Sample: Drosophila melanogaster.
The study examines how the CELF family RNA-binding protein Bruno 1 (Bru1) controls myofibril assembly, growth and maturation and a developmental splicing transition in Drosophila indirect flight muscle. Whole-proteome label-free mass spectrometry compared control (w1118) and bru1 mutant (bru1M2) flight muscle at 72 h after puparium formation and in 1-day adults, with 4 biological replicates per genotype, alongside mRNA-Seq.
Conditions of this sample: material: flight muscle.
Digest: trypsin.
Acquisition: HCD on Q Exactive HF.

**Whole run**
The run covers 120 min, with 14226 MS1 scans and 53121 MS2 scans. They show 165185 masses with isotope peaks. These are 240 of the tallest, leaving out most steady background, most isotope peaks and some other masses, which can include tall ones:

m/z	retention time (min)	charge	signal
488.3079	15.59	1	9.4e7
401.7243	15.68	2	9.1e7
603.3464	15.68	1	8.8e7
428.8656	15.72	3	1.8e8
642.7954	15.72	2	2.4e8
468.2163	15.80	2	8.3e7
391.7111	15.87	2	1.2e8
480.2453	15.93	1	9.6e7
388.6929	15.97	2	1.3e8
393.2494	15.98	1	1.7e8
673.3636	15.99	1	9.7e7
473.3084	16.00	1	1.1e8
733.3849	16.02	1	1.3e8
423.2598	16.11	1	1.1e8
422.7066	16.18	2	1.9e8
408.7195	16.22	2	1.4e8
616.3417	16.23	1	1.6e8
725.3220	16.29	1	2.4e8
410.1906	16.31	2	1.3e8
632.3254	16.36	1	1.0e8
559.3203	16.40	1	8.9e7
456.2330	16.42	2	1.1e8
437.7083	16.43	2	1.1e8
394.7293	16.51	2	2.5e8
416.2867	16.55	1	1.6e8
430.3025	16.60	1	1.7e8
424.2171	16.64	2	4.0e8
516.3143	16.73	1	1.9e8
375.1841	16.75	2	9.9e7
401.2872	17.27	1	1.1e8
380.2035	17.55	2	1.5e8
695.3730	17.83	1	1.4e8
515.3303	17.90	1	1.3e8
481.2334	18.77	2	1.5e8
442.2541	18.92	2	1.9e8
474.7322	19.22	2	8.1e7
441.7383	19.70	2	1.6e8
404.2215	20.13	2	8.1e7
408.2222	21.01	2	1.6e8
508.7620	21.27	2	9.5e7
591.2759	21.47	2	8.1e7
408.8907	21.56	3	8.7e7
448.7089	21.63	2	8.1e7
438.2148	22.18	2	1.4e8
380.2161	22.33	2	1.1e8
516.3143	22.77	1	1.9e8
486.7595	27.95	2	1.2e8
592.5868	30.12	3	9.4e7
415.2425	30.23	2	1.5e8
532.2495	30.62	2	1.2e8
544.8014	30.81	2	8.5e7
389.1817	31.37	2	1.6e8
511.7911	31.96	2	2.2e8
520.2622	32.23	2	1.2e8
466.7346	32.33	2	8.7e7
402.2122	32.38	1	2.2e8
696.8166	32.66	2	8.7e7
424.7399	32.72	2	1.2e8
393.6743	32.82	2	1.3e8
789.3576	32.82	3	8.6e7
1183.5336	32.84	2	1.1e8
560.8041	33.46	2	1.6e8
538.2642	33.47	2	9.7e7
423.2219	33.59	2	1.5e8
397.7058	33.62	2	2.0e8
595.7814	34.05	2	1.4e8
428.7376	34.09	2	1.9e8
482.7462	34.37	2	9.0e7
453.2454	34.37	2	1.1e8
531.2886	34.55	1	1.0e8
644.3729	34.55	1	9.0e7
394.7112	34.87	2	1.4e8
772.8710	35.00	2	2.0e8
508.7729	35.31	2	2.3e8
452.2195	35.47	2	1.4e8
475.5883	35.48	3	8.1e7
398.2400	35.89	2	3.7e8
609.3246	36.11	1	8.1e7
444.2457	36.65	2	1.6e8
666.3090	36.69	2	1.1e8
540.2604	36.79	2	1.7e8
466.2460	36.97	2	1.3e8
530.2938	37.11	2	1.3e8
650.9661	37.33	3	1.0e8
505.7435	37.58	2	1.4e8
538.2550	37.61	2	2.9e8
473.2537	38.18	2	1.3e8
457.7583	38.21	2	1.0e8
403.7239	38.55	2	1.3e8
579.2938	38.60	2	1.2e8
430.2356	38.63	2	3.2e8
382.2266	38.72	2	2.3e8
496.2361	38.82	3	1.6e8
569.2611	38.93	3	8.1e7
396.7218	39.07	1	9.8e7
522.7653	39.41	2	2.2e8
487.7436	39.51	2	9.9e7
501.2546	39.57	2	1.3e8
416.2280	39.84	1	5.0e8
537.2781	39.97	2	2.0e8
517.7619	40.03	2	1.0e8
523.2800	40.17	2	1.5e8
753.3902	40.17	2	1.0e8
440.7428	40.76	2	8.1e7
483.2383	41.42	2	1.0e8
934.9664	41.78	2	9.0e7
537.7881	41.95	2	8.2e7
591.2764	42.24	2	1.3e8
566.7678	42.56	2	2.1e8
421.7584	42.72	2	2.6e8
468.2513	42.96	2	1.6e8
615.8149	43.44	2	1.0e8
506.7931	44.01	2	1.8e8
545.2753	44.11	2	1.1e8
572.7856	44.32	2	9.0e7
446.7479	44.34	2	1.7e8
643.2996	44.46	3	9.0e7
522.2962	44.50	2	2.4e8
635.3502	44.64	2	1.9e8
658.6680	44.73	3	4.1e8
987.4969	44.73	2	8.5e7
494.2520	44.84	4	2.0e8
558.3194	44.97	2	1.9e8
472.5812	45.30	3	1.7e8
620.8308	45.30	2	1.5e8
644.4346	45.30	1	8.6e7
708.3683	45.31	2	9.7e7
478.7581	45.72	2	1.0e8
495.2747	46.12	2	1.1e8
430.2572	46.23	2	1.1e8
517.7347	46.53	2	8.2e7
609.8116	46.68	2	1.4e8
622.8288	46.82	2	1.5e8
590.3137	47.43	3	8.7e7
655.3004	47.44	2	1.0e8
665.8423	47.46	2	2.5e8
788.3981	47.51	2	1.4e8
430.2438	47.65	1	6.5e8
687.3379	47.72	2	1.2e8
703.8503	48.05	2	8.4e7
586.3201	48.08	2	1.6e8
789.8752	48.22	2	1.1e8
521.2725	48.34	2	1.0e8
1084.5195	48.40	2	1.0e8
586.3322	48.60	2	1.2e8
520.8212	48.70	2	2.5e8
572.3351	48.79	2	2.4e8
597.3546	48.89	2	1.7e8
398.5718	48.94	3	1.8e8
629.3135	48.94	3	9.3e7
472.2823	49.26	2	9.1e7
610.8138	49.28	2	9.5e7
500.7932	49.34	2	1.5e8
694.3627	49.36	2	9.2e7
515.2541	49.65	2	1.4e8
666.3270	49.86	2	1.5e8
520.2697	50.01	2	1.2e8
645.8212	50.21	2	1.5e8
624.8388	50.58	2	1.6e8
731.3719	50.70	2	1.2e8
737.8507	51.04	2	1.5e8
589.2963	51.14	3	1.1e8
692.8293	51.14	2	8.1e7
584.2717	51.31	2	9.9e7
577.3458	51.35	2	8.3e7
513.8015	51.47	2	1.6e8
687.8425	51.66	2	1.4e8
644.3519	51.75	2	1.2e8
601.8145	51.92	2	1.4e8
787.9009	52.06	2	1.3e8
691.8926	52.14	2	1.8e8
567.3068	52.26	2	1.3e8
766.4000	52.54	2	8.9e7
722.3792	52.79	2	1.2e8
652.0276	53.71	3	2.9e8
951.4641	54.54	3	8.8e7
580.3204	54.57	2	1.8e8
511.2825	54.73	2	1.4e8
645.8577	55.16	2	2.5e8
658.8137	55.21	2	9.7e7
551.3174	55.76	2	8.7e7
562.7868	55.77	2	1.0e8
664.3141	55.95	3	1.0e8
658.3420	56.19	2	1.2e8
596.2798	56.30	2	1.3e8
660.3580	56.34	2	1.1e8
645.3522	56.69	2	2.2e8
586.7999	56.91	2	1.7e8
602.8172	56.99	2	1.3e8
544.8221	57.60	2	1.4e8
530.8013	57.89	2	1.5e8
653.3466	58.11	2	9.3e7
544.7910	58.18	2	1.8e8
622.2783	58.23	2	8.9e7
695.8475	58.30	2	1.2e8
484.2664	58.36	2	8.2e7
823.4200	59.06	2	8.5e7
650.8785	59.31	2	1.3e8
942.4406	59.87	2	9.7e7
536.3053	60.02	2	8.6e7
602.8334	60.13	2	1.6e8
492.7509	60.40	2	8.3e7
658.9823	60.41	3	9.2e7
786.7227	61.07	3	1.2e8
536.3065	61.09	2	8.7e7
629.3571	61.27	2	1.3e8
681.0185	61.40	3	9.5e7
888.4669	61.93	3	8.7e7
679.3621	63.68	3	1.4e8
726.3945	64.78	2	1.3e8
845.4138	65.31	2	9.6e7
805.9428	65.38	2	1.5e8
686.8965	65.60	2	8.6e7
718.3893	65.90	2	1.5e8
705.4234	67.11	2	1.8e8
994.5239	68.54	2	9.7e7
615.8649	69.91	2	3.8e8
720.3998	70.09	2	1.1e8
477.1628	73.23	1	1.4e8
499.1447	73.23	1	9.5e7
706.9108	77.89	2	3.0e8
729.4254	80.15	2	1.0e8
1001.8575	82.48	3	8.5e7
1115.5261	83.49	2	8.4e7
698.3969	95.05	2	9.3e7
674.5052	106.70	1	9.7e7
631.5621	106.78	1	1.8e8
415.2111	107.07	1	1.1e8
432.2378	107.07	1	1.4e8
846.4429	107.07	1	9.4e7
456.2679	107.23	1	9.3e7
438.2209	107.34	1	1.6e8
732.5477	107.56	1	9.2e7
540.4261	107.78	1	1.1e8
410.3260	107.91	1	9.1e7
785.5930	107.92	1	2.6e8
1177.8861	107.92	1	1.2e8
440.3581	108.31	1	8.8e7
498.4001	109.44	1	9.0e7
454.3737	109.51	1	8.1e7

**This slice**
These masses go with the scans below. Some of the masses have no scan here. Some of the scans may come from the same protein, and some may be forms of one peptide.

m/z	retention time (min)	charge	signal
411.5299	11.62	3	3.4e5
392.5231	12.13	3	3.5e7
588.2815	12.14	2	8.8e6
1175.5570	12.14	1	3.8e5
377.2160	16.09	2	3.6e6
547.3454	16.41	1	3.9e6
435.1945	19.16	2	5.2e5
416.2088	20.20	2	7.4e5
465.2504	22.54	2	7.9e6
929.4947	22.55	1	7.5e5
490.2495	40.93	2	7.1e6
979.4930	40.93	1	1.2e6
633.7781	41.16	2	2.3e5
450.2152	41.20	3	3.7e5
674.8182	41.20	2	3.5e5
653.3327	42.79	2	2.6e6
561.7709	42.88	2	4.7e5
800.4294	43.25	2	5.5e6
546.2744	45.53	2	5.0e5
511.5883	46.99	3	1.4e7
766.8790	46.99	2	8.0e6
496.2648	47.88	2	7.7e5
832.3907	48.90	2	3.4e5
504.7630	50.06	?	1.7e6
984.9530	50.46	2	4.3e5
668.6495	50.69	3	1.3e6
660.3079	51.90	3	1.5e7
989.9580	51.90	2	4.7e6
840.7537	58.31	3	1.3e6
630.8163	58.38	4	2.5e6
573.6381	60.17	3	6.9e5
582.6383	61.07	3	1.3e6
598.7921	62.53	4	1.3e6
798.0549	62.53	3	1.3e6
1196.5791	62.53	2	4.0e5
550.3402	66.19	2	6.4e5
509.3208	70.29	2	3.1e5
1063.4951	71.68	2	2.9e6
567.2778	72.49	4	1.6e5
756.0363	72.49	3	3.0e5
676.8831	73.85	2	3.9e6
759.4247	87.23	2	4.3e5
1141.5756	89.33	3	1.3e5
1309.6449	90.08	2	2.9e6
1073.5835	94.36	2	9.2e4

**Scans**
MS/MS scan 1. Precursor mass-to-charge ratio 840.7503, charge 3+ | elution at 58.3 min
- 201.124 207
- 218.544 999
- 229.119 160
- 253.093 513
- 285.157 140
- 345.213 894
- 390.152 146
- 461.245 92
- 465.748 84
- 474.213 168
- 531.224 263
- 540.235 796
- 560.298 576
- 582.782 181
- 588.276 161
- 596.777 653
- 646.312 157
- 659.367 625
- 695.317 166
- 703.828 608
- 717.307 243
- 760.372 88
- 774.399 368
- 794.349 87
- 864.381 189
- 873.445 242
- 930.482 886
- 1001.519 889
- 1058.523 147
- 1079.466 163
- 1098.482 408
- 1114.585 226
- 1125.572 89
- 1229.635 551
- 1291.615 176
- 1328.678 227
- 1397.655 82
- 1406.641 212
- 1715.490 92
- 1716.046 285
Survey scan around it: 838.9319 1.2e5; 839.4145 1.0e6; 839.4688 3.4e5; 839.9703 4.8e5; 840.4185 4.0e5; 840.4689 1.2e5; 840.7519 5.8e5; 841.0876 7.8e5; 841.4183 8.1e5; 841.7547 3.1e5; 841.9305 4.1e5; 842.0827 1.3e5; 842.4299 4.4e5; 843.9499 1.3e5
What each peak is:
int DI-CO: 201.124
int DI: 229.119
b2: 253.093
b3: 390.152
y8²⁺: 465.748
b8-H2O²⁺: 474.213
b9-H2O²⁺: 531.224
b9²⁺: 540.235
y4: 560.298
b10²⁺: 596.777
b11²⁺: 646.312
y5: 659.367
b12-NH3²⁺: 695.317
b12²⁺: 703.828
b6: 717.307
b13²⁺: 760.372
y6: 774.399
b7: 864.381
y8: 930.482
y9: 1001.519
b9: 1079.466
y20-H2O²⁺: 1125.572
y11: 1229.635
b11: 1291.615
b12: 1406.641
Proposed sequence: DHHQAQFTNLVDIAGVDVPC(cam)RK
Confidence: firm, 99%

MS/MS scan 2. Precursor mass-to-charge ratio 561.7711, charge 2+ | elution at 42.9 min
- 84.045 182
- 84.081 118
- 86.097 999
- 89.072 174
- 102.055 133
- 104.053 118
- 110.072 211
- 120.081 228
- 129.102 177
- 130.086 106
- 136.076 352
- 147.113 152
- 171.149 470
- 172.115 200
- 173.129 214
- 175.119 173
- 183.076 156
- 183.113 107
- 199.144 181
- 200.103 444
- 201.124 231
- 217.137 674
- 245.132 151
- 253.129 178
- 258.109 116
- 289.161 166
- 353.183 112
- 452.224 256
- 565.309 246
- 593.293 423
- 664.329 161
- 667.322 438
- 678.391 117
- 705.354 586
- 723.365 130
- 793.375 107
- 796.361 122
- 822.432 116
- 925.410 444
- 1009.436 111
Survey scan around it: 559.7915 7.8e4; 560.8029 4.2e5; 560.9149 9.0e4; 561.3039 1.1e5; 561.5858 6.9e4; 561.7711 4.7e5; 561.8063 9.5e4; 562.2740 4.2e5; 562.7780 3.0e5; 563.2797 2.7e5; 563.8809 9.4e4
What each peak is:
E-H2O immonium: 84.045
K-NH3 immonium: 84.081
L/I immonium: 86.097
E immonium: 102.055
F immonium: 120.081
y1-H2O: 129.102
y1-NH3: 130.086
y1: 147.113
a2: 173.129
b2-H2O: 183.113
b2: 201.124
y5: 593.293
y6: 664.329
y7: 793.375
y9: 1009.436
Proposed sequence: LSEEAPSFDK
Confidence: firm, 99%

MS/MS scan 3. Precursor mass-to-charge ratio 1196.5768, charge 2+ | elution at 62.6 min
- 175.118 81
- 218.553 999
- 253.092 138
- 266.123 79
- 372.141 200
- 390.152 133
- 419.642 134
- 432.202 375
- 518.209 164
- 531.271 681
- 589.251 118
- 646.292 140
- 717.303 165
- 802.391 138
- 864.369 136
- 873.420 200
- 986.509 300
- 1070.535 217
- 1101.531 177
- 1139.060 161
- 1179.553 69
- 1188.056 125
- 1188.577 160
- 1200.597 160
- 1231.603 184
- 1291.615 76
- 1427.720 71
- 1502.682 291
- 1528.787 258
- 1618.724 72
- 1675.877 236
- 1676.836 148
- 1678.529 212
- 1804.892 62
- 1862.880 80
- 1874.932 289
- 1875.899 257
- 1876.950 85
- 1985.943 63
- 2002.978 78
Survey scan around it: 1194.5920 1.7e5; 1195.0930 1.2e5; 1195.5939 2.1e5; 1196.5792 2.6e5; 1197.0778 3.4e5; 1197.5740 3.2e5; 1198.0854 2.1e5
Against scan 1, the neutral mass is about 128.09 Da lighter. Recurring here: scan 1's b2, b3, b6, b7 and b11. Shifted by that mass: that scan's y4 to 432.202 (y3 here), y5 to 531.271 (y4 here), y8 to 802.391 (y7 here), y9 to 873.420 (y8 here), y11 to 1101.531 (y10 here).
What each peak is:
y1: 175.118
b2: 253.092
int HQ: 266.123
b3-H2O: 372.141
b3: 390.152
y3: 432.202
b4: 518.209
y4: 531.271
b5: 589.251
y5: 646.292
b6: 717.303
y7: 802.391
b7: 864.369
y8: 873.420
y9: 986.509
y19²⁺: 1070.535
y10: 1101.531
y20²⁺: 1139.060
parent-NH3²⁺: 1188.056
y11: 1200.597
b11: 1291.615
y13: 1427.720
b13-NH3: 1502.682
y14: 1528.787
y17: 1874.932
y18-NH3: 1985.943
y18: 2002.978
Proposed sequence: DHHQAQFTNLVDIAGVDVPC(cam)R
Confidence: firm, 99%

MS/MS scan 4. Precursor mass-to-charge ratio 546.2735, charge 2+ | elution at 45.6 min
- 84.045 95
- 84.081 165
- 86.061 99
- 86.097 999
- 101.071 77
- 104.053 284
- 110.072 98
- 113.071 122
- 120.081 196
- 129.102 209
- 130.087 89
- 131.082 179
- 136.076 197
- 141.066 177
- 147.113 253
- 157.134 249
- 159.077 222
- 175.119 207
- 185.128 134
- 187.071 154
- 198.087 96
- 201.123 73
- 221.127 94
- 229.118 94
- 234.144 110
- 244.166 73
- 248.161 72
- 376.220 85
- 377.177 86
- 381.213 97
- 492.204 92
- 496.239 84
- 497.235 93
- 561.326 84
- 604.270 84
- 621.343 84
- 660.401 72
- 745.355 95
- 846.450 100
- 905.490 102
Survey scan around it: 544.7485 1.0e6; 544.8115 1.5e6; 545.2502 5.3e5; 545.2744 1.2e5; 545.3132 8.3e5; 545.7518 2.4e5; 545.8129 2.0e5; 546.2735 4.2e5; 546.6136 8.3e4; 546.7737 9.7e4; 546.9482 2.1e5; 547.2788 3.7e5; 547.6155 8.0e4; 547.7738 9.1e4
What each peak is:
E-H2O immonium: 84.045
K-NH3 immonium: 84.081
L/I immonium: 86.097
M immonium: 104.053
y1-H2O: 129.102
y1-NH3: 130.087
y1: 147.113
y2: 248.161
y5: 561.326
y6: 660.401
y8: 846.450
Proposed sequence: MNDAVEALTK
Confidence: firm, 99%

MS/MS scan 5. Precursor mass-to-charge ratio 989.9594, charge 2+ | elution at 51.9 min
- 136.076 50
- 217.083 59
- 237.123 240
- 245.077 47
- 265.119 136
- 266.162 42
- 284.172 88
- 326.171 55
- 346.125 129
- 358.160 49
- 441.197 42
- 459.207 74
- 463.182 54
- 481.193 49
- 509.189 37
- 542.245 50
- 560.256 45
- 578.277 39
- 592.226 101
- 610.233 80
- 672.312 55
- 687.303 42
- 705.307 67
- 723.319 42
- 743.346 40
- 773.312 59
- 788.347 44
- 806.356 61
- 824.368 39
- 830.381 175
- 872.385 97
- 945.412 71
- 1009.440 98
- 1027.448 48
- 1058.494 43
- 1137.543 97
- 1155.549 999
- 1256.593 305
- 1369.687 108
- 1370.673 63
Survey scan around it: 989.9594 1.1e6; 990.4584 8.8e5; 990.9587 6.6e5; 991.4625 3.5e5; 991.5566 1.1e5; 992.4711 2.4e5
What each peak is:
Y immonium: 136.076
int TD: 217.083
a2: 237.123
int DE: 245.077
b2: 265.119
y2-H2O: 266.162
y2: 284.172
int PLD: 326.171
int TDE: 346.125
int DEL: 358.160
int TDEL: 459.207
b4-H2O: 463.182
b4: 481.193
int YTDE: 509.189
y10²⁺: 578.277
b5-H2O: 592.226
b5: 610.233
y5: 672.312
b6-H2O: 705.307
b6: 723.319
y6: 743.346
b7-H2O: 806.356
b7: 824.368
y7: 830.381
y8: 945.412
y9: 1058.494
y10-H2O: 1137.543
y10: 1155.549
y11: 1256.593
y12: 1369.687
Proposed sequence: TYTDELTPLDSAC(cam)EVHK
Confidence: firm, 99%

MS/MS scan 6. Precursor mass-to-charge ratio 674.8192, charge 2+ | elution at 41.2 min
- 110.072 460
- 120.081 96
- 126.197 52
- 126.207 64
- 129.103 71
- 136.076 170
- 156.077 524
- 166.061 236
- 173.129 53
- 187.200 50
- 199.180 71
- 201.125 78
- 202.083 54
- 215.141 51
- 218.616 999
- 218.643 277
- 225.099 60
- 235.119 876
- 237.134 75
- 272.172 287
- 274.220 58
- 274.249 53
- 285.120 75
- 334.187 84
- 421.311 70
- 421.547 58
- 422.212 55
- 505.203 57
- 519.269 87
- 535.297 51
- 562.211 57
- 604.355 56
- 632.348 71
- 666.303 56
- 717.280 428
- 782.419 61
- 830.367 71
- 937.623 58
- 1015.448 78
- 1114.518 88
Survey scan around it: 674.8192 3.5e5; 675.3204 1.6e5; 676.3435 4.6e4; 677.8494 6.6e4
What each peak is:
H immonium: 110.072
Y immonium: 136.076
y1: 156.077
b2: 235.119
int HV: 237.134
y2: 285.120
b3: 334.187
int HVNA: 422.212
y4: 505.203
b5: 519.269
int PDGYE: 562.211
a6: 604.355
b6: 632.348
parent-NH3²⁺: 666.303
y6: 717.280
y7: 830.367
y9: 1015.448
y10: 1114.518
Proposed sequence: PHVNALPDGYEH
Confidence: firm, 99%

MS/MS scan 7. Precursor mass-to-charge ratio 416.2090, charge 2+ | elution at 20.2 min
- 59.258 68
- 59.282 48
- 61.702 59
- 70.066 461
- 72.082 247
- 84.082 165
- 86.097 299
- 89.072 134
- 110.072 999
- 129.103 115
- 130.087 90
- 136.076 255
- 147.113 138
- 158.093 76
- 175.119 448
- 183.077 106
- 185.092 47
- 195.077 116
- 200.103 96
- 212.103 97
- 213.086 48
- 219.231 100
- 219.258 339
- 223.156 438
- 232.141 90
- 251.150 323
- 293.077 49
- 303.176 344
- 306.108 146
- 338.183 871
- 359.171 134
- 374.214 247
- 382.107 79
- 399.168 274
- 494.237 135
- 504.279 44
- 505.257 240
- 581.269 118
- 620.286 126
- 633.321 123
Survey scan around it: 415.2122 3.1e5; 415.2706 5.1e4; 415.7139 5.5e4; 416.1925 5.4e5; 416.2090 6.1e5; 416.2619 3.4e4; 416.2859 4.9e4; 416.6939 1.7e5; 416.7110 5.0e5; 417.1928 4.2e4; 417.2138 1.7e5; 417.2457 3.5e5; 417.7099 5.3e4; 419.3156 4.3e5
What each peak is:
L/I immonium: 86.097
H immonium: 110.072
y1-NH3: 158.093
y1: 175.119
a2: 223.156
y2: 232.141
b2: 251.150
b3: 338.183
y4: 494.237
y5: 581.269
Proposed sequence: HLSDFGR
Confidence: fair, 80%

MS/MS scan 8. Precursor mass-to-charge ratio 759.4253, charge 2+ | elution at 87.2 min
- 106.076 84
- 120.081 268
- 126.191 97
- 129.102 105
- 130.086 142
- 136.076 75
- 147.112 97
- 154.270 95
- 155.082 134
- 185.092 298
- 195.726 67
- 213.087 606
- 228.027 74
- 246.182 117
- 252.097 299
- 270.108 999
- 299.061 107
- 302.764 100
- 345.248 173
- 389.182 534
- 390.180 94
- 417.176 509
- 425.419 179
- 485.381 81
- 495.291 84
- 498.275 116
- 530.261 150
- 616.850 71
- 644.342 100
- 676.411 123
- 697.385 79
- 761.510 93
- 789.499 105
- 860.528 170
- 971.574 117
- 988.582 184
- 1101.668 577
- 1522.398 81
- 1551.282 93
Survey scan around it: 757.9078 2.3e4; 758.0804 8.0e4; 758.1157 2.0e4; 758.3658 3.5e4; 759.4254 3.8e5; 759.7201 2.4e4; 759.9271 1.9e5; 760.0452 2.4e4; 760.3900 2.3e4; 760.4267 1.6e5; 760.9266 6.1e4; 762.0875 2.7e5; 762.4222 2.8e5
What each peak is:
F immonium: 120.081
y1-H2O: 129.102
y1-NH3: 130.086
y1: 147.112
int PG: 155.082
a2: 185.092
b2: 213.087
y2: 246.182
b3-H2O: 252.097
b3: 270.108
y3: 345.248
a4: 389.182
b4: 417.176
b5: 530.261
y6: 676.411
y7: 789.499
y8: 860.528
y9-NH3: 971.574
y9: 988.582
y10: 1101.668
Proposed sequence: DPGFIQALMTVVVK
Confidence: firm, 99%

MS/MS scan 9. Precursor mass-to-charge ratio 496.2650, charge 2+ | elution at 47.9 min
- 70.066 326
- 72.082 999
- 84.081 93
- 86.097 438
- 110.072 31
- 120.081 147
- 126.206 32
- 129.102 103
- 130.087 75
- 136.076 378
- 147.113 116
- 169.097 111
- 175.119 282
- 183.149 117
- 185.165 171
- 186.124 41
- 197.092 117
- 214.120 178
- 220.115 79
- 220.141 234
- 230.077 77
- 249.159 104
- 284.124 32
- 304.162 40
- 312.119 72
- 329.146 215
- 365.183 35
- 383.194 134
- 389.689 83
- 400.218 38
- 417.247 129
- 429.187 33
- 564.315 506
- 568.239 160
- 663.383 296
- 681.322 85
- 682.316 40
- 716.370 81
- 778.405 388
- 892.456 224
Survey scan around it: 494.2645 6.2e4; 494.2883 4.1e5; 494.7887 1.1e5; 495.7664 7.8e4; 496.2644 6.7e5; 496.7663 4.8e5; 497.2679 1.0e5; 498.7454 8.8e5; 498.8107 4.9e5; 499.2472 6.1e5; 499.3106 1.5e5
What each peak is:
V immonium: 72.082
L/I immonium: 86.097
F immonium: 120.081
y1: 175.119
a2: 186.124
b2-NH3: 197.092
b2: 214.120
int ND: 230.077
y2: 304.162
b3-NH3: 312.119
b3: 329.146
y3-NH3: 400.218
y3: 417.247
y4: 564.315
y5: 663.383
y6: 778.405
y7: 892.456
Proposed sequence: VNDVFLER
Confidence: firm, 99%

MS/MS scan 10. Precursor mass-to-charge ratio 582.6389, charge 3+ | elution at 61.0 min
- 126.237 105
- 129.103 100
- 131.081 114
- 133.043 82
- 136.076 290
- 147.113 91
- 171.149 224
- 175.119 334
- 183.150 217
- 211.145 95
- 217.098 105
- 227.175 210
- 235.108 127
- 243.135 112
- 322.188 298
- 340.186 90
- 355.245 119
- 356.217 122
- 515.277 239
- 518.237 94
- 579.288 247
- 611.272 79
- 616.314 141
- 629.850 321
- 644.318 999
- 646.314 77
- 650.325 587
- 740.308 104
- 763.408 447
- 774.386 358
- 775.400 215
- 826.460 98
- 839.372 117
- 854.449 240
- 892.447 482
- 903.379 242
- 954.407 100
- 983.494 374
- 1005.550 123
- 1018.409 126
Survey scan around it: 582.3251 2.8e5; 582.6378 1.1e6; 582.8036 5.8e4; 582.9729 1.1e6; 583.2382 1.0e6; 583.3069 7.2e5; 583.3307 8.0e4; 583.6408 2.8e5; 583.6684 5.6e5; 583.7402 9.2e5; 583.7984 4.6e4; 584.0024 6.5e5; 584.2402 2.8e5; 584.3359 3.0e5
What each peak is:
C(cam) immonium: 133.043
y1: 175.119
int PL-CO: 183.150
int PL: 211.145
int LE: 243.135
y2: 322.188
int EPL: 340.186
b3: 355.245
int LEL: 356.217
b4: 515.277
y4: 579.288
y10²⁺: 616.314
b5: 644.318
y5: 650.325
y6: 763.408
a7: 826.460
b7: 854.449
y7: 892.447
b8: 983.494
y8: 1005.550
Proposed sequence: RVVC(cam)EPLELAQEFR
Confidence: firm, 99%

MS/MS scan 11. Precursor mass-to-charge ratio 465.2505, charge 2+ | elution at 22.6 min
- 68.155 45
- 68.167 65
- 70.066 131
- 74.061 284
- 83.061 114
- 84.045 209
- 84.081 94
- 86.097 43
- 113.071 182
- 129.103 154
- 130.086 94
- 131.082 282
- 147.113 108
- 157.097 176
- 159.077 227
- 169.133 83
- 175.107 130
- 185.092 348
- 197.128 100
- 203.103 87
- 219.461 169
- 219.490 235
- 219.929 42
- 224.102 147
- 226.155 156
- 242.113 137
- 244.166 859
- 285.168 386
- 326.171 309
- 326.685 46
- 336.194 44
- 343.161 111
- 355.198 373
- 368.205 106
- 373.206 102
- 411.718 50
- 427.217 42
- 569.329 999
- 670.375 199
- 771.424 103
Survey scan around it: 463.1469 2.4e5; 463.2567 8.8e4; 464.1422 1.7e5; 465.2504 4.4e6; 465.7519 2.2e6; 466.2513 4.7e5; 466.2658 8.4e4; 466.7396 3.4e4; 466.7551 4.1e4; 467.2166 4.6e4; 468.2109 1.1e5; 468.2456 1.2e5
What each peak is:
P immonium: 70.066
T immonium: 74.061
E-H2O immonium: 84.045
K-NH3 immonium: 84.081
y1-H2O: 129.103
y1-NH3: 130.086
a2: 131.082
y1: 147.113
b2: 159.077
int PV-CO: 169.133
int TT-CO: 175.107
int TT-H2O: 185.092
int PV: 197.128
int TT: 203.103
y2-H2O: 226.155
b3-H2O: 242.113
y2: 244.166
y5²⁺: 285.168
int PVE: 326.171
y6-H2O²⁺: 326.685
b4-H2O: 343.161
y3-H2O: 355.198
y3: 373.206
int TPVE: 427.217
y5: 569.329
y6: 670.375
y7: 771.424
Proposed sequence: ASTTPVEPK
Confidence: firm, 99%

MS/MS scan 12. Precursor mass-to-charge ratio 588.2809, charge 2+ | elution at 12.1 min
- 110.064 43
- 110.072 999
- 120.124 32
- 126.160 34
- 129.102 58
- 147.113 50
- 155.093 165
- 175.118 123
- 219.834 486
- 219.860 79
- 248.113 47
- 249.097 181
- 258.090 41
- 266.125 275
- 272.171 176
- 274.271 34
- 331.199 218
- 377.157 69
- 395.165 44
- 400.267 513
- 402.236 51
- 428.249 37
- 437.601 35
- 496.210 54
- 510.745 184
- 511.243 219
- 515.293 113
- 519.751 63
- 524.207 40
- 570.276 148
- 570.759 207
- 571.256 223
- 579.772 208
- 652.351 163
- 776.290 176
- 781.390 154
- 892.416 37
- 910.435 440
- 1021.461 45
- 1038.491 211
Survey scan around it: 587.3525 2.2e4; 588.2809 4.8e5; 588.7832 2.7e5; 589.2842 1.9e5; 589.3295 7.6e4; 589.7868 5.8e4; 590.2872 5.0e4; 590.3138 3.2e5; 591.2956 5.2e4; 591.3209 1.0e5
What each peak is:
H immonium: 110.072
y1: 175.118
b2-H2O: 248.113
b2-NH3: 249.097
b2: 266.125
y2: 272.171
b3-H2O: 377.157
b3: 395.165
y3: 400.267
a4: 496.210
y8-H2O²⁺: 510.745
y8-NH3²⁺: 511.243
y4: 515.293
y8²⁺: 519.751
b4: 524.207
parent-NH3²⁺: 579.772
y5: 652.351
b6: 776.290
y6: 781.390
y7-H2O: 892.416
y7: 910.435
y8-NH3: 1021.461
y8: 1038.491
Proposed sequence: HQEEHDKPR
Confidence: firm, 99%

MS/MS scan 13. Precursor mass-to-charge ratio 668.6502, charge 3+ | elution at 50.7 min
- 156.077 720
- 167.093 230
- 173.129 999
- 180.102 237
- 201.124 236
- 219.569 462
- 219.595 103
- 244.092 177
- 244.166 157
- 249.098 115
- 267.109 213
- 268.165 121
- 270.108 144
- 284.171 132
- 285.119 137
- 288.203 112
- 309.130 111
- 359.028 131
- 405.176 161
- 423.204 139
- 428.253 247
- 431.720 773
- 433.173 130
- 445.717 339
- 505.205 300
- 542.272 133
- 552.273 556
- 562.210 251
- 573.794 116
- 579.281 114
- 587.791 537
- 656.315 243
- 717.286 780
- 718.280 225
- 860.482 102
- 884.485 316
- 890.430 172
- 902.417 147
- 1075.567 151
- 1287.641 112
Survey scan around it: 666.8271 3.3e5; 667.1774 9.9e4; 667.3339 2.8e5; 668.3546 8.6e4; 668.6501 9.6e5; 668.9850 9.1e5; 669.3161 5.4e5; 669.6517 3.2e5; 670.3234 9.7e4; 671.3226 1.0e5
Compared with scan 6, the neutral mass is about 655.30 Da heavier. The peaks in common include that scan's y1, y2, y4 and y6. Moved by the same mass: scan 6's b2 to 890.430 (b7 here).
What each peak is:
y1: 156.077
a2: 173.129
b2: 201.124
y2-H2O: 267.109
int PDG: 270.108
y2: 285.119
int H(cam)N: 309.130
int PDGY: 433.173
b7²⁺: 445.717
y4: 505.205
b4: 542.272
b9²⁺: 552.273
b10-NH3²⁺: 579.281
b10²⁺: 587.791
b5: 656.315
y6: 717.286
b7: 890.430
y15²⁺: 902.417
Proposed sequence: SLFH(cam)NPHVNALPDGYEH
Confidence: fair, 70%

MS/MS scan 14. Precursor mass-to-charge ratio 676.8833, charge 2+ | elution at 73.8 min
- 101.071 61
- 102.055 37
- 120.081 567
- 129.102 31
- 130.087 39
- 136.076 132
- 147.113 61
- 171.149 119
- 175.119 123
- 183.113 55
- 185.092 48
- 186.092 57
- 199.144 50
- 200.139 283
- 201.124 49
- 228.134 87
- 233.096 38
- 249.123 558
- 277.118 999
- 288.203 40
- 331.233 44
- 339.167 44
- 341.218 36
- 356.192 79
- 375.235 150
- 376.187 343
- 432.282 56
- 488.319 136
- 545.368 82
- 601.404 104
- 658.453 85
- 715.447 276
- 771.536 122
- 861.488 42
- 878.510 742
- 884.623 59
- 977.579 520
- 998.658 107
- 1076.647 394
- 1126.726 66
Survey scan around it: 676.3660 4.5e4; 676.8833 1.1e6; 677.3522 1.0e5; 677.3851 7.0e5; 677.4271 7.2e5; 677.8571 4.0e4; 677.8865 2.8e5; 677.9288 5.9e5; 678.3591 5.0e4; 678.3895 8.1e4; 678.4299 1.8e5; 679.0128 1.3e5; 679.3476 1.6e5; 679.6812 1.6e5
What each peak is:
E immonium: 102.055
F immonium: 120.081
Y immonium: 136.076
int VV-CO: 171.149
y1: 175.119
int LS-H2O: 183.113
int VV: 199.144
int LS: 201.124
a2: 249.123
b2: 277.118
y2: 288.203
int NLL: 341.218
y3: 375.235
b3: 376.187
y4: 488.319
y5: 601.404
y6: 715.447
y7-NH3: 861.488
y7: 878.510
y8: 977.579
y9: 1076.647
Proposed sequence: FEVVYNLLSLR
Confidence: firm, 99%
Apparently also in the isolation window: NLQNLLILTAIK (2+, m/z 677.43): y1 147.113, b2 228.134, y3 331.233, b3 356.192, y4 432.282, y5 545.368, y6 658.453, y7 771.536, y8 884.623, y9 998.658, y10 1126.726

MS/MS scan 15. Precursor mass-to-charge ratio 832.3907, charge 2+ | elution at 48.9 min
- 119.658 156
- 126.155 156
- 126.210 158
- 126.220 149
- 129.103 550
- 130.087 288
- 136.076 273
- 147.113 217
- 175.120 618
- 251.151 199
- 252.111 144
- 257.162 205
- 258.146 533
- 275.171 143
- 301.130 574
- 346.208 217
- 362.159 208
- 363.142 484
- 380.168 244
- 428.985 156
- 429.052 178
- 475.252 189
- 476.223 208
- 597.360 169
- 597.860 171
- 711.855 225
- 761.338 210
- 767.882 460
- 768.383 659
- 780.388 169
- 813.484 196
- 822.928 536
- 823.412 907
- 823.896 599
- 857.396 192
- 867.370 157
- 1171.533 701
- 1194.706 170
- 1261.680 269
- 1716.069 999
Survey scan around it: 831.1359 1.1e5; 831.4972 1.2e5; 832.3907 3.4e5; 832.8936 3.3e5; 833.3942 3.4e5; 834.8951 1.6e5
What each peak is:
y1-H2O: 129.103
y1-NH3: 130.087
Y immonium: 136.076
y1: 147.113
y2-H2O: 257.162
y2-NH3: 258.146
y2: 275.171
y3: 346.208
b3-H2O: 362.159
b3-NH3: 363.142
b3: 380.168
y4: 475.252
b4-NH3: 476.223
y7: 780.388
b7-NH3: 867.370
y10: 1171.533
Proposed sequence: QNHLFDEYAAEAQK
Confidence: firm, 99%

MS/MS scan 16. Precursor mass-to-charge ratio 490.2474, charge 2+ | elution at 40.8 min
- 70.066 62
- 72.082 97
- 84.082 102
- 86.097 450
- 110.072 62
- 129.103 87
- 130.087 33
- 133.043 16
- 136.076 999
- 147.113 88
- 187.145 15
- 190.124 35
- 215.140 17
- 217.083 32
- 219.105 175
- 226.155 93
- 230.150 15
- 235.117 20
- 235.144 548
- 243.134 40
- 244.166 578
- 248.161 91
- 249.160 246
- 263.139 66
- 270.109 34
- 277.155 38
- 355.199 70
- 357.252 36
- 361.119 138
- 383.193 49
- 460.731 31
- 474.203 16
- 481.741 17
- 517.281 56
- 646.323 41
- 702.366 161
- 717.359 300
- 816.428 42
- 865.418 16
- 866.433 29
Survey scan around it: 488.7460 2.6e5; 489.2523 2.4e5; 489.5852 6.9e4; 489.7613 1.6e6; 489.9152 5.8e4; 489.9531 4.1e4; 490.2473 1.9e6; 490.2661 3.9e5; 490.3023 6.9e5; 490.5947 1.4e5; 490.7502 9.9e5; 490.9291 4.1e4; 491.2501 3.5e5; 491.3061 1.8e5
What each peak is:
P immonium: 70.066
V immonium: 72.082
K-NH3 immonium: 84.082
L/I immonium: 86.097
y1-H2O: 129.103
y1-NH3: 130.087
C(cam) immonium: 133.043
Y immonium: 136.076
y1: 147.113
y2-H2O: 226.155
a2: 235.144
y2: 244.166
b2: 263.139
y3: 357.252
int AEC(cam): 361.119
int AEC(cam)L: 474.203
parent-NH3²⁺: 481.741
y4: 517.281
y5: 646.323
y6: 717.359
y7: 816.428
Proposed sequence: YVAEC(cam)LPK
Confidence: good, 90%

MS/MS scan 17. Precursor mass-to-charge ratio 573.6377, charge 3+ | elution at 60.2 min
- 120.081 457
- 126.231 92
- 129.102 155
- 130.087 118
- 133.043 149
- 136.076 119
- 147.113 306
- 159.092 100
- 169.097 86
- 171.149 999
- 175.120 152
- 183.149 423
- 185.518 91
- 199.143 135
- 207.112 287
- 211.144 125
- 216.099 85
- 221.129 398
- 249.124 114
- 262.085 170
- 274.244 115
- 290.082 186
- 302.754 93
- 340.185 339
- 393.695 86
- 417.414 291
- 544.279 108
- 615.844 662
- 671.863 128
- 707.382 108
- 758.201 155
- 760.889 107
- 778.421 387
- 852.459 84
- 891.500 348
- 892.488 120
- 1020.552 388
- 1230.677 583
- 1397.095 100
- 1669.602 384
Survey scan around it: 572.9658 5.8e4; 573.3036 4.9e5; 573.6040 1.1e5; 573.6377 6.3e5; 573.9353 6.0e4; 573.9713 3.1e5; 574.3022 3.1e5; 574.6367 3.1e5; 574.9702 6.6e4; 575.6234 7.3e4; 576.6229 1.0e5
What each peak is:
F immonium: 120.081
y1-H2O: 129.102
y1-NH3: 130.087
C(cam) immonium: 133.043
y1: 147.113
a2: 171.149
int PL-CO: 183.149
b2: 199.143
int PL: 211.144
int C(cam)E-CO: 262.085
int C(cam)E: 290.082
int EPL: 340.185
y10²⁺: 615.844
y11-NH3²⁺: 671.863
y5: 707.382
y6: 778.421
y7: 891.500
y8: 1020.552
y10: 1230.677
Proposed sequence: VVC(cam)EPLELAQEFRK selected as M+1
Confidence: firm, 99%

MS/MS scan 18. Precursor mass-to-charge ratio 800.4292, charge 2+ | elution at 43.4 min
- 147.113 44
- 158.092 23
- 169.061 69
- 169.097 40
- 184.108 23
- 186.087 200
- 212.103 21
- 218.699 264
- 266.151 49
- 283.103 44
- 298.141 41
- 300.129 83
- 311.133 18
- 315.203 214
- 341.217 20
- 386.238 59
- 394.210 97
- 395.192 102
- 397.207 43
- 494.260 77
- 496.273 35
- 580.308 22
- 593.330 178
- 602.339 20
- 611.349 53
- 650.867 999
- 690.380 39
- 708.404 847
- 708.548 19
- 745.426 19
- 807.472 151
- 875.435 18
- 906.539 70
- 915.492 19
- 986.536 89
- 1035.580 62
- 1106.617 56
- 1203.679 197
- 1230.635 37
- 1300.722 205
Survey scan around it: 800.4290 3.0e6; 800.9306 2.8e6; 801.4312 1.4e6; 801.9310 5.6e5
What each peak is:
y1: 147.113
a2: 158.092
b2-NH3: 169.061
int PA: 169.097
int NP-CO: 184.108
b2: 186.087
int NP: 212.103
int PPA: 266.151
b3-NH3: 283.103
int PAE: 298.141
b3: 300.129
y3: 315.203
y4: 386.238
int PPQA: 394.210
int PPAE: 395.192
int PAEV: 397.207
int PPAEV: 494.260
int PAEVV: 496.273
y12-H2O²⁺: 593.330
y12²⁺: 602.339
y6: 611.349
y13²⁺: 650.867
y7: 708.404
y8: 807.472
b9-NH3: 875.435
y9: 906.539
y10: 1035.580
y11: 1106.617
y12: 1203.679
y13: 1300.722
Proposed sequence: NANPPAEVVPPQAPAK
Confidence: firm, 99%

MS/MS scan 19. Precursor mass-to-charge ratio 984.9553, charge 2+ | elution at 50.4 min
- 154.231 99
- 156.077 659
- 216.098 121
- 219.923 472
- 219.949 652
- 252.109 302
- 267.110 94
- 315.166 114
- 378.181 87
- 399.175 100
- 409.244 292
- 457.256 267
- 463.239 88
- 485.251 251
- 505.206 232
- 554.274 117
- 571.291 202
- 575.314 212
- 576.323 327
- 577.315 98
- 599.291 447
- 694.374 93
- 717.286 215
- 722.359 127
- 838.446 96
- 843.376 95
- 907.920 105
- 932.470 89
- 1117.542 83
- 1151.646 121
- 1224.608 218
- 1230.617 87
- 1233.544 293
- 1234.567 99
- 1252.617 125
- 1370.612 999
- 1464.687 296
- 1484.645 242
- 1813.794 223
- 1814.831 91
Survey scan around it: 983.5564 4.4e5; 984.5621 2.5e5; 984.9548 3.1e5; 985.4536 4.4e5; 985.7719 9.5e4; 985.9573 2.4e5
What each peak is:
y1: 156.077
int HN: 252.109
y2-H2O: 267.110
int FHN: 399.175
a4: 457.256
b4: 485.251
y4: 505.206
b5: 599.291
b8: 932.470
b10: 1117.542
b11: 1230.617
y12: 1370.612
b13: 1464.687
y13: 1484.645
b16: 1813.794
Proposed sequence: SLFHNPHVNALPDGYEH plus a sodium ion in place of a proton (+21.982 Da), site not determined
Confidence: tentative, 40%

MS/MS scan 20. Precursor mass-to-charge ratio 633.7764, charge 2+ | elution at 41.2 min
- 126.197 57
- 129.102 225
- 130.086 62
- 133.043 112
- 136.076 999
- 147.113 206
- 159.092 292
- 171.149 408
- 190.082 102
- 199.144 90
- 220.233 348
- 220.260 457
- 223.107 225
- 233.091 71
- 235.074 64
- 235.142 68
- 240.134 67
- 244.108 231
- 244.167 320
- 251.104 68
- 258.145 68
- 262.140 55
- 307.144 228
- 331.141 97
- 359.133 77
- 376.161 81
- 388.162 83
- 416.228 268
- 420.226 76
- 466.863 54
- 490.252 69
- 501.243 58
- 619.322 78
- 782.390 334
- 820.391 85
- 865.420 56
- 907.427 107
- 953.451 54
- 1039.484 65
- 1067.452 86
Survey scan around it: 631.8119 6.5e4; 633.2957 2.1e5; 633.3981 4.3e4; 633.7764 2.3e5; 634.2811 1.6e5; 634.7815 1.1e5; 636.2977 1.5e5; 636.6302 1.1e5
What each peak is:
y1-H2O: 129.102
y1-NH3: 130.086
C(cam) immonium: 133.043
Y immonium: 136.076
y1: 147.113
a2: 223.107
b2-H2O: 233.091
b2: 251.104
y2: 307.144
y3: 420.226
y5: 619.322
y6: 782.390
y7-CH4SO: 865.420
y9-CH4SO: 1039.484
Proposed sequence: YSSM(ox)YAQLC(cam)K
Confidence: firm, 99%

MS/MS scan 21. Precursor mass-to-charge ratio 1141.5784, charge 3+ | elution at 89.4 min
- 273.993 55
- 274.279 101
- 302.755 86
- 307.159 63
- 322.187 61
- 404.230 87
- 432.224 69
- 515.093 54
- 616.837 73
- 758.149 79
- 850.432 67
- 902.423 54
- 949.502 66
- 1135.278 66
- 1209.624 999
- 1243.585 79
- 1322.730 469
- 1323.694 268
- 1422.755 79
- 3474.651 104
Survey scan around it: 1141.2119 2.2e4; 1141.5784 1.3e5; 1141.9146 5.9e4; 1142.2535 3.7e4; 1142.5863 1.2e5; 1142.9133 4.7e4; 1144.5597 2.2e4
What each peak is:
y2: 322.187
a5: 404.230
b5: 432.224
y7: 850.432
y8: 949.502
y10: 1209.624
b15: 1243.585
y11: 1322.730
Proposed sequence: GGIGFPVSGGSGAQAAGADLETTVLPYVQSLAEFR
Confidence: tentative, 60%

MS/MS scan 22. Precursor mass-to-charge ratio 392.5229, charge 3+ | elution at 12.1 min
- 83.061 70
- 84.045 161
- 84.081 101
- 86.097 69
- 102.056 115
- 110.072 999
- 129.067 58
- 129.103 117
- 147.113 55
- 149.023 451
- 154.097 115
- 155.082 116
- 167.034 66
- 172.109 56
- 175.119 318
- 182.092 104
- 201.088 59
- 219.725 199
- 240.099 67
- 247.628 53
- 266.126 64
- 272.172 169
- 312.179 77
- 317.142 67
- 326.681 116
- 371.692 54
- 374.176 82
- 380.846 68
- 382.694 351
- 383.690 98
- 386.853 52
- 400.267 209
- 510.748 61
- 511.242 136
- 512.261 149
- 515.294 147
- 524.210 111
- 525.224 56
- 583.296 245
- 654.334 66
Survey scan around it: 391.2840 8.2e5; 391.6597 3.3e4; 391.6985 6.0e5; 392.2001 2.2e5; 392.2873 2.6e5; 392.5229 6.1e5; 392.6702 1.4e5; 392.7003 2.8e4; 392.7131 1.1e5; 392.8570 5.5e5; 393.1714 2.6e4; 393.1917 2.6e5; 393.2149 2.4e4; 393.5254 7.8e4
The same neutral mass as scan 12, at another charge and at about the same time. Recurring here: scan 12's b2, b4, y1, y2, y3 and y4.
What each peak is:
E-H2O immonium: 84.045
K-NH3 immonium: 84.081
E immonium: 102.056
H immonium: 110.072
y1: 175.119
b2: 266.126
y2: 272.172
y5²⁺: 326.681
parent-NH3³⁺: 386.853
y3: 400.267
y8-H2O²⁺: 510.748
y8-NH3²⁺: 511.242
y4: 515.294
b4: 524.210
Proposed sequence: HQEEHDKPR
Confidence: firm, 99%

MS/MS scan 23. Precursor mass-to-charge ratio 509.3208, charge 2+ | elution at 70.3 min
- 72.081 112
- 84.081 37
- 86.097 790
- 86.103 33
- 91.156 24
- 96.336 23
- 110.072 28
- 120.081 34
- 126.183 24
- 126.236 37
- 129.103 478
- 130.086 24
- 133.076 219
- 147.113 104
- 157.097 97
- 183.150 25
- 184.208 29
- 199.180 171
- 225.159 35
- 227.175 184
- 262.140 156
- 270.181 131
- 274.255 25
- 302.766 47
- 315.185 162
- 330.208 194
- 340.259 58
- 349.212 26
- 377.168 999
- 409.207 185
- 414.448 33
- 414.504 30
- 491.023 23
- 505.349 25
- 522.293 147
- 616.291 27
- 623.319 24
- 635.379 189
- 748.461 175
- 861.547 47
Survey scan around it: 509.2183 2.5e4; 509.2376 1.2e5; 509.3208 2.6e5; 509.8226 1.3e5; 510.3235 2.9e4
What each peak is:
V immonium: 72.081
K-NH3 immonium: 84.081
L/I immonium: 86.097
F immonium: 120.081
a2: 129.103
y1-NH3: 130.086
y1: 147.113
b2: 157.097
int IL-CO: 199.180
int IL: 227.175
y2: 262.140
b3: 270.181
int ILL: 340.259
y3: 409.207
y4: 522.293
y5: 635.379
y6: 748.461
y7: 861.547
Proposed sequence: GVILLIFDK
Confidence: firm, 99%

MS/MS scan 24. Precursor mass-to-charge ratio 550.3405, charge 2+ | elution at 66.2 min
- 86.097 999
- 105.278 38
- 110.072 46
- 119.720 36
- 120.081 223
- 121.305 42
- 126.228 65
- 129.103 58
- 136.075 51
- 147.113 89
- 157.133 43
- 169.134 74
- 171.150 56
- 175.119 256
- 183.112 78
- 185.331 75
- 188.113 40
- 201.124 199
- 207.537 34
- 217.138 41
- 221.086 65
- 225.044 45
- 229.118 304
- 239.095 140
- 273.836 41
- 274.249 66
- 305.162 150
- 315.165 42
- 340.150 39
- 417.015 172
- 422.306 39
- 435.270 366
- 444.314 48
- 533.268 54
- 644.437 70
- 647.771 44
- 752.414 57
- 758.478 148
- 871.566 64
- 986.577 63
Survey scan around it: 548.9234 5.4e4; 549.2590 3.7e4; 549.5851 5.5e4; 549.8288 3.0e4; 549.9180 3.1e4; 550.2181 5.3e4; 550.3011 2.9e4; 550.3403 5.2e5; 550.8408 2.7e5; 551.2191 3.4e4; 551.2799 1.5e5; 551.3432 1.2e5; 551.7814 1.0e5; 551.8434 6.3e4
What each peak is:
L/I immonium: 86.097
y1-H2O: 129.103
y1: 147.113
a2: 201.124
b2: 229.118
int LNS: 315.165
y4: 444.314
y6: 644.437
y7: 758.478
y8: 871.566
y9: 986.577
Proposed sequence: LDLNSIAILK
Confidence: firm, 99%

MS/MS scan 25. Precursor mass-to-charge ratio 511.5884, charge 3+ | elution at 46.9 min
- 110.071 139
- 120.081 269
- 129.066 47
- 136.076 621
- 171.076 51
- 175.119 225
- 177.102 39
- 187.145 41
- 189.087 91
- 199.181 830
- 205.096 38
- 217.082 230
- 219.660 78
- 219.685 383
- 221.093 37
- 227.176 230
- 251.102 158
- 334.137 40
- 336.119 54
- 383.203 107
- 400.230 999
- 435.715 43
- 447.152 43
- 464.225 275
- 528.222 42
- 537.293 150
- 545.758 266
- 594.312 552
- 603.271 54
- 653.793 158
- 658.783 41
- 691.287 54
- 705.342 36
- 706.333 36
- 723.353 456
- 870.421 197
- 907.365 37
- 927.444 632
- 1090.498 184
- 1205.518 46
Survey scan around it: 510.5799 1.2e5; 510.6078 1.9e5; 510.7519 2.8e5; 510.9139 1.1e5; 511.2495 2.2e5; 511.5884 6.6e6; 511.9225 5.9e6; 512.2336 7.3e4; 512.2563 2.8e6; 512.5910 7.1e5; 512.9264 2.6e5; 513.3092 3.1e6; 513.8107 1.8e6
What each peak is:
H immonium: 110.071
F immonium: 120.081
Y immonium: 136.076
y1: 175.119
int GF-CO: 177.102
int TD-CO: 189.087
a2: 199.181
int GF: 205.096
int TD: 217.082
int YG: 221.093
b2: 227.176
int GFE: 334.137
int DYG: 336.119
y3-NH3: 383.203
y3: 400.230
y7²⁺: 435.715
y8²⁺: 464.225
y4: 537.293
y9²⁺: 545.758
y5: 594.312
y10²⁺: 603.271
y11²⁺: 653.793
y6-H2O: 705.342
y6-NH3: 706.333
y6: 723.353
y7: 870.421
y8: 927.444
y9: 1090.498
Proposed sequence: ILTDYGFEGHPQR
Confidence: firm, 99%

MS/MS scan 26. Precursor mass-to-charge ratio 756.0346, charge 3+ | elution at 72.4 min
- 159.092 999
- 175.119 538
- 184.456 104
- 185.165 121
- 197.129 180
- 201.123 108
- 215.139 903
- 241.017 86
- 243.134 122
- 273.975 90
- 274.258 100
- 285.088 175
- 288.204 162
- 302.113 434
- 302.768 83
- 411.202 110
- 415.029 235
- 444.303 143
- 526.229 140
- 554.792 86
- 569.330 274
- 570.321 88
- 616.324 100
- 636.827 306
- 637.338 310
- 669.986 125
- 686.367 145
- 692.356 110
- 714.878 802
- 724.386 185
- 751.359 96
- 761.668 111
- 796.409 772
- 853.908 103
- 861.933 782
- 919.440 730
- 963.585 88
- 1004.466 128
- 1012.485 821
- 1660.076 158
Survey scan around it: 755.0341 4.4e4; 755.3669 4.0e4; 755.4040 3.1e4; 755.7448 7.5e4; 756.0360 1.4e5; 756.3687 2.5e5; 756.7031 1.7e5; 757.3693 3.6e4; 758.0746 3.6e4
What each peak is:
W immonium: 159.092
y1: 175.119
a2: 215.139
b2: 243.134
int WD: 302.113
b3-H2O: 411.202
y3: 444.303
b4-H2O: 526.229
y9-NH3²⁺: 554.792
y10²⁺: 636.827
y11²⁺: 686.367
y12²⁺: 714.878
y13²⁺: 796.409
y14²⁺: 861.933
y15²⁺: 919.440
y16²⁺: 1012.485
Proposed sequence: EIWDMYGVFFANHPDLRR
Confidence: firm, 99%

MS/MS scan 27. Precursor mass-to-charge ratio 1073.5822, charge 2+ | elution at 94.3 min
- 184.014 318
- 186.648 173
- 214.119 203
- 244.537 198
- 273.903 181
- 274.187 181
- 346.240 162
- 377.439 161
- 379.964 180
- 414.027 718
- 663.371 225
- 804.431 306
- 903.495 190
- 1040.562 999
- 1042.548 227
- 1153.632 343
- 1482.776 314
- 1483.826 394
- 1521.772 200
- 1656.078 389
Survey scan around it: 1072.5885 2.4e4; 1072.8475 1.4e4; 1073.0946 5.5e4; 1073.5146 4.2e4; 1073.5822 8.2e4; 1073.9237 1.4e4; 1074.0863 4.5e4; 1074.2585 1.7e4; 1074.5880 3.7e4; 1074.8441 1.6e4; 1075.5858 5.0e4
What each peak is:
b2: 214.119
y8: 804.431
y9: 903.495
y10: 1040.562
y11: 1153.632
y14: 1482.776
Proposed sequence: NVATYITDLLHVFGAISGPR selected as M+2
Confidence: good, 90%

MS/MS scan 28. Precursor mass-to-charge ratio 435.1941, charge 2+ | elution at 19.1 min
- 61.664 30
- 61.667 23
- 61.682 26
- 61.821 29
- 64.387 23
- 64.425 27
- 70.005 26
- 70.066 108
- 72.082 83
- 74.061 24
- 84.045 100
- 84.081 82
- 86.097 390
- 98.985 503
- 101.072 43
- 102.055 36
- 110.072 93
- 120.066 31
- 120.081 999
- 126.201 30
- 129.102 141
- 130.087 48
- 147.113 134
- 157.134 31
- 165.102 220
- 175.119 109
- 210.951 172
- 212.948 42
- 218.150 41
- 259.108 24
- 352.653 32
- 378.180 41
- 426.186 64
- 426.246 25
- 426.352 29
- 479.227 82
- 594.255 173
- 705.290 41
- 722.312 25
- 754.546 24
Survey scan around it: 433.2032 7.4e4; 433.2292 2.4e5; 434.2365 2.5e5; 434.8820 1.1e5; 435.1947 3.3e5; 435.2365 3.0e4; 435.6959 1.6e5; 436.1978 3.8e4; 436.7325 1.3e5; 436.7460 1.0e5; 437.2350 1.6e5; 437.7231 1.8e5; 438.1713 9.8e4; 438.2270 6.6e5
What each peak is:
T immonium: 74.061
Q-NH3 immonium: 84.045
K-NH3 immonium: 84.081
Q immonium: 101.072
F immonium: 120.081
y1-H2O: 129.102
y1-NH3: 130.087
y1: 147.113
y2: 218.150
b2-NH3: 259.108
y6-H2O²⁺: 352.653
y3: 378.180
parent-H2O²⁺: 426.186
y4: 479.227
y5: 594.255
y6-NH3: 705.290
y6: 722.312
Proposed sequence: FQDTC(cam)AK
Confidence: firm, 99%

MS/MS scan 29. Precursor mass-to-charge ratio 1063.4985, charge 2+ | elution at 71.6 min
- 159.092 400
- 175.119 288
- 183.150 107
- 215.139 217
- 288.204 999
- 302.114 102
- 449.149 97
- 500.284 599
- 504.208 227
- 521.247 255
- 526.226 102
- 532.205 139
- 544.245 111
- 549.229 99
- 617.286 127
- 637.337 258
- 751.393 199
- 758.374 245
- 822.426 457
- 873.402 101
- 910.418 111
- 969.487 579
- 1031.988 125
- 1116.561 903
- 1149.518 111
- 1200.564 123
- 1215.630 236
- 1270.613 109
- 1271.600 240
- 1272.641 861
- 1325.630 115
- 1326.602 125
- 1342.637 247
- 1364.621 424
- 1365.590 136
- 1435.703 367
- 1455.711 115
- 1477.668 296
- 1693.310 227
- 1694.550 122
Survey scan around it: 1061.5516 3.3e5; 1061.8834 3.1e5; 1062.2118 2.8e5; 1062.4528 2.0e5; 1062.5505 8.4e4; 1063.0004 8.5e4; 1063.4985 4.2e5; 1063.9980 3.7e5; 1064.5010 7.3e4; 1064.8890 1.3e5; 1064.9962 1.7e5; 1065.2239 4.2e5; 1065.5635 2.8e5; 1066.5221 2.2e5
What each peak is:
W immonium: 159.092
y1: 175.119
a2: 215.139
y2: 288.204
int WD: 302.114
int WDM(ox): 449.149
y4: 500.284
b4-H2O: 526.226
b4: 544.245
y5: 637.337
y6: 751.393
y7: 822.426
y8: 969.487
y9: 1116.561
y10: 1215.630
y11: 1272.641
y12: 1435.703
Proposed sequence: EIWDM(ox)YGVFFANHPDLR
Confidence: firm, 99%

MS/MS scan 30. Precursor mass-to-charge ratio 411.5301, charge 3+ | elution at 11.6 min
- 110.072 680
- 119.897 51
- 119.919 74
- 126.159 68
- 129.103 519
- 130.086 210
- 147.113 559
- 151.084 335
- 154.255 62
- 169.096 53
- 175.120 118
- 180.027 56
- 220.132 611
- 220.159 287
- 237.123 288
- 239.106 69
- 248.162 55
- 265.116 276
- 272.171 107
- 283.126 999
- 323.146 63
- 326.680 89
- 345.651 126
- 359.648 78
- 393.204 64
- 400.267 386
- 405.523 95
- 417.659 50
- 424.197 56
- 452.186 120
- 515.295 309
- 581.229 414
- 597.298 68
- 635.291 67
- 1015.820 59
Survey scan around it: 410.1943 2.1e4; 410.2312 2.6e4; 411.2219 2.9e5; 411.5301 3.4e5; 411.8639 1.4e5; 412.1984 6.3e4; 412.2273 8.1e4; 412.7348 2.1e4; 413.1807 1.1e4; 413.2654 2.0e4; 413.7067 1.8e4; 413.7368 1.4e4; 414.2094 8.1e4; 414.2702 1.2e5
Against scan 12, the neutral mass is about 57.02 Da heavier. The peaks in common include scan 12's y1, y2, y3 and y4. Shifted by that mass: scan 12's b2 to 323.146, b3 to 452.186, b4 to 581.229.
What each peak is:
H immonium: 110.072
y1: 175.120
y2: 272.171
b2: 323.146
y5²⁺: 326.680
b5²⁺: 359.648
y3: 400.267
parent-H2O³⁺: 405.523
a3: 424.197
b3: 452.186
y4: 515.295
b4: 581.229
Proposed sequence: (cam)-HQEEHDKPR
Confidence: tentative, 60%
Other contenders: H(cam)QEEHDKPR [speculative, 10%]
These differ only in where the modification sits.

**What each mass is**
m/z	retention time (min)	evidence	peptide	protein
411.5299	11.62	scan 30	(cam)-HQEEHDKPR (uncertain)	levy, if the peptide is right
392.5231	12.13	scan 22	HQEEHDKPR	levy
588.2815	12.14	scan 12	HQEEHDKPR	levy
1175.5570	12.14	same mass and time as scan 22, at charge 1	HQEEHDKPR	levy
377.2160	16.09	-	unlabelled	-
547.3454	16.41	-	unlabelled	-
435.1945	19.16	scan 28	FQDTC(cam)AK	CysRS
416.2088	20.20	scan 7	HLSDFGR (uncertain)	ND-30, if the peptide is right
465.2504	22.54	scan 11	ASTTPVEPK	ND-30
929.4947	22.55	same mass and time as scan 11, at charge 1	ASTTPVEPK	ND-30
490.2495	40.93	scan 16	YVAEC(cam)LPK	ND-30
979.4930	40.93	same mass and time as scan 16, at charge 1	YVAEC(cam)LPK	ND-30
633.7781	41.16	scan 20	YSSM(ox)YAQLC(cam)K	dNAT1
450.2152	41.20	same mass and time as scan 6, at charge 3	PHVNALPDGYEH	levy
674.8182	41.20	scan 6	PHVNALPDGYEH	levy
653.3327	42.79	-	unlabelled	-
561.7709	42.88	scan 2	LSEEAPSFDK	dNAT1
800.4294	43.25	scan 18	NANPPAEVVPPQAPAK	ND-30
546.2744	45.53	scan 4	MNDAVEALTK	CysRS
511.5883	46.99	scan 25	ILTDYGFEGHPQR	ND-30
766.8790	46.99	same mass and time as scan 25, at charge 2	ILTDYGFEGHPQR	ND-30
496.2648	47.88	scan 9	VNDVFLER	dNAT1
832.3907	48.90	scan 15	QNHLFDEYAAEAQK	CysRS
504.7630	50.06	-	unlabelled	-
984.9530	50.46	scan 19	SLFHNPHVNALPDGYEH + a sodium ion in place of a proton (+21.982 Da) (site open) (only a guess)	levy, if the peptide is right
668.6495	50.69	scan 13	SLFH(cam)NPHVNALPDGYEH (uncertain)	levy, if the peptide is right
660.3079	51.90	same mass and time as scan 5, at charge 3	TYTDELTPLDSAC(cam)EVHK	ND-30
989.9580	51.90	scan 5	TYTDELTPLDSAC(cam)EVHK	ND-30
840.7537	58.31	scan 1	DHHQAQFTNLVDIAGVDVPC(cam)RK	ND-30
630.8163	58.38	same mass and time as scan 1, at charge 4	DHHQAQFTNLVDIAGVDVPC(cam)RK	ND-30
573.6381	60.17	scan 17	VVC(cam)EPLELAQEFRK selected as M+1	ND-30
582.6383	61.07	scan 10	RVVC(cam)EPLELAQEFR	ND-30
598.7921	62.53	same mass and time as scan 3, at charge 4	DHHQAQFTNLVDIAGVDVPC(cam)R	ND-30
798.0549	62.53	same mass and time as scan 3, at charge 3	DHHQAQFTNLVDIAGVDVPC(cam)R	ND-30
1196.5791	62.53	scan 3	DHHQAQFTNLVDIAGVDVPC(cam)R	ND-30
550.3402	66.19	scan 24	LDLNSIAILK	dNAT1
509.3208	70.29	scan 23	GVILLIFDK	dNAT1
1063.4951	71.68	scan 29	EIWDM(ox)YGVFFANHPDLR	ND-30
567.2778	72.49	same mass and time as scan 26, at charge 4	EIWDMYGVFFANHPDLRR	ND-30
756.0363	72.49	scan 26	EIWDMYGVFFANHPDLRR	ND-30
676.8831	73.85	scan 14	FEVVYNLLSLR	ND-30
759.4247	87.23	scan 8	DPGFIQALMTVVVK	dNAT1
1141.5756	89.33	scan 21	GGIGFPVSGGSGAQAAGADLETTVLPYVQSLAEFR (uncertain)	CysRS, if the peptide is right
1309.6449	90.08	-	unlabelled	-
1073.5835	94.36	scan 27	NVATYITDLLHVFGAISGPR selected as M+2	CysRS

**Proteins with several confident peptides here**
- Scans 1, 3, 5, 10, 11, 14, 16, 17, 18, 25, 26 and 29: 12 peptides of NADH dehydrogenase [ubiquinone] iron-sulfur protein 3, mitochondrial (ND-30, Q9VZU4). These scans cover residues 34-42, 66-73, 104-125, 128-138, 147-163, 171-201, 220-234 and 249-264 of its 265 residues. Scan 7 may belong here too.
- Scans 2, 8, 9, 20, 23 and 24: 6 peptides of Eukaryotic translation initiation factor 4 gamma 2 (dNAT1, Q5KTT4). These scans cover residues 581-599, 606-615, 617-626, 1215-1222 and 1389-1402 of its 1526 residues.
- Scans 4, 15, 27 and 28: 4 peptides of Cysteine--tRNA ligase, cytoplasmic (CysRS, Q7KN90). These scans cover residues 99-112, 129-135, 152-161 and 537-556 of its 741 residues. Scan 21 may belong here too.
- Scans 6, 12 and 22: 2 peptides of Levy, isoform A (levy, Q9W1N3). These scans cover residues 61-69 and 98-109 of its 109 residues. Scans 13, 19 and 30 may belong here too.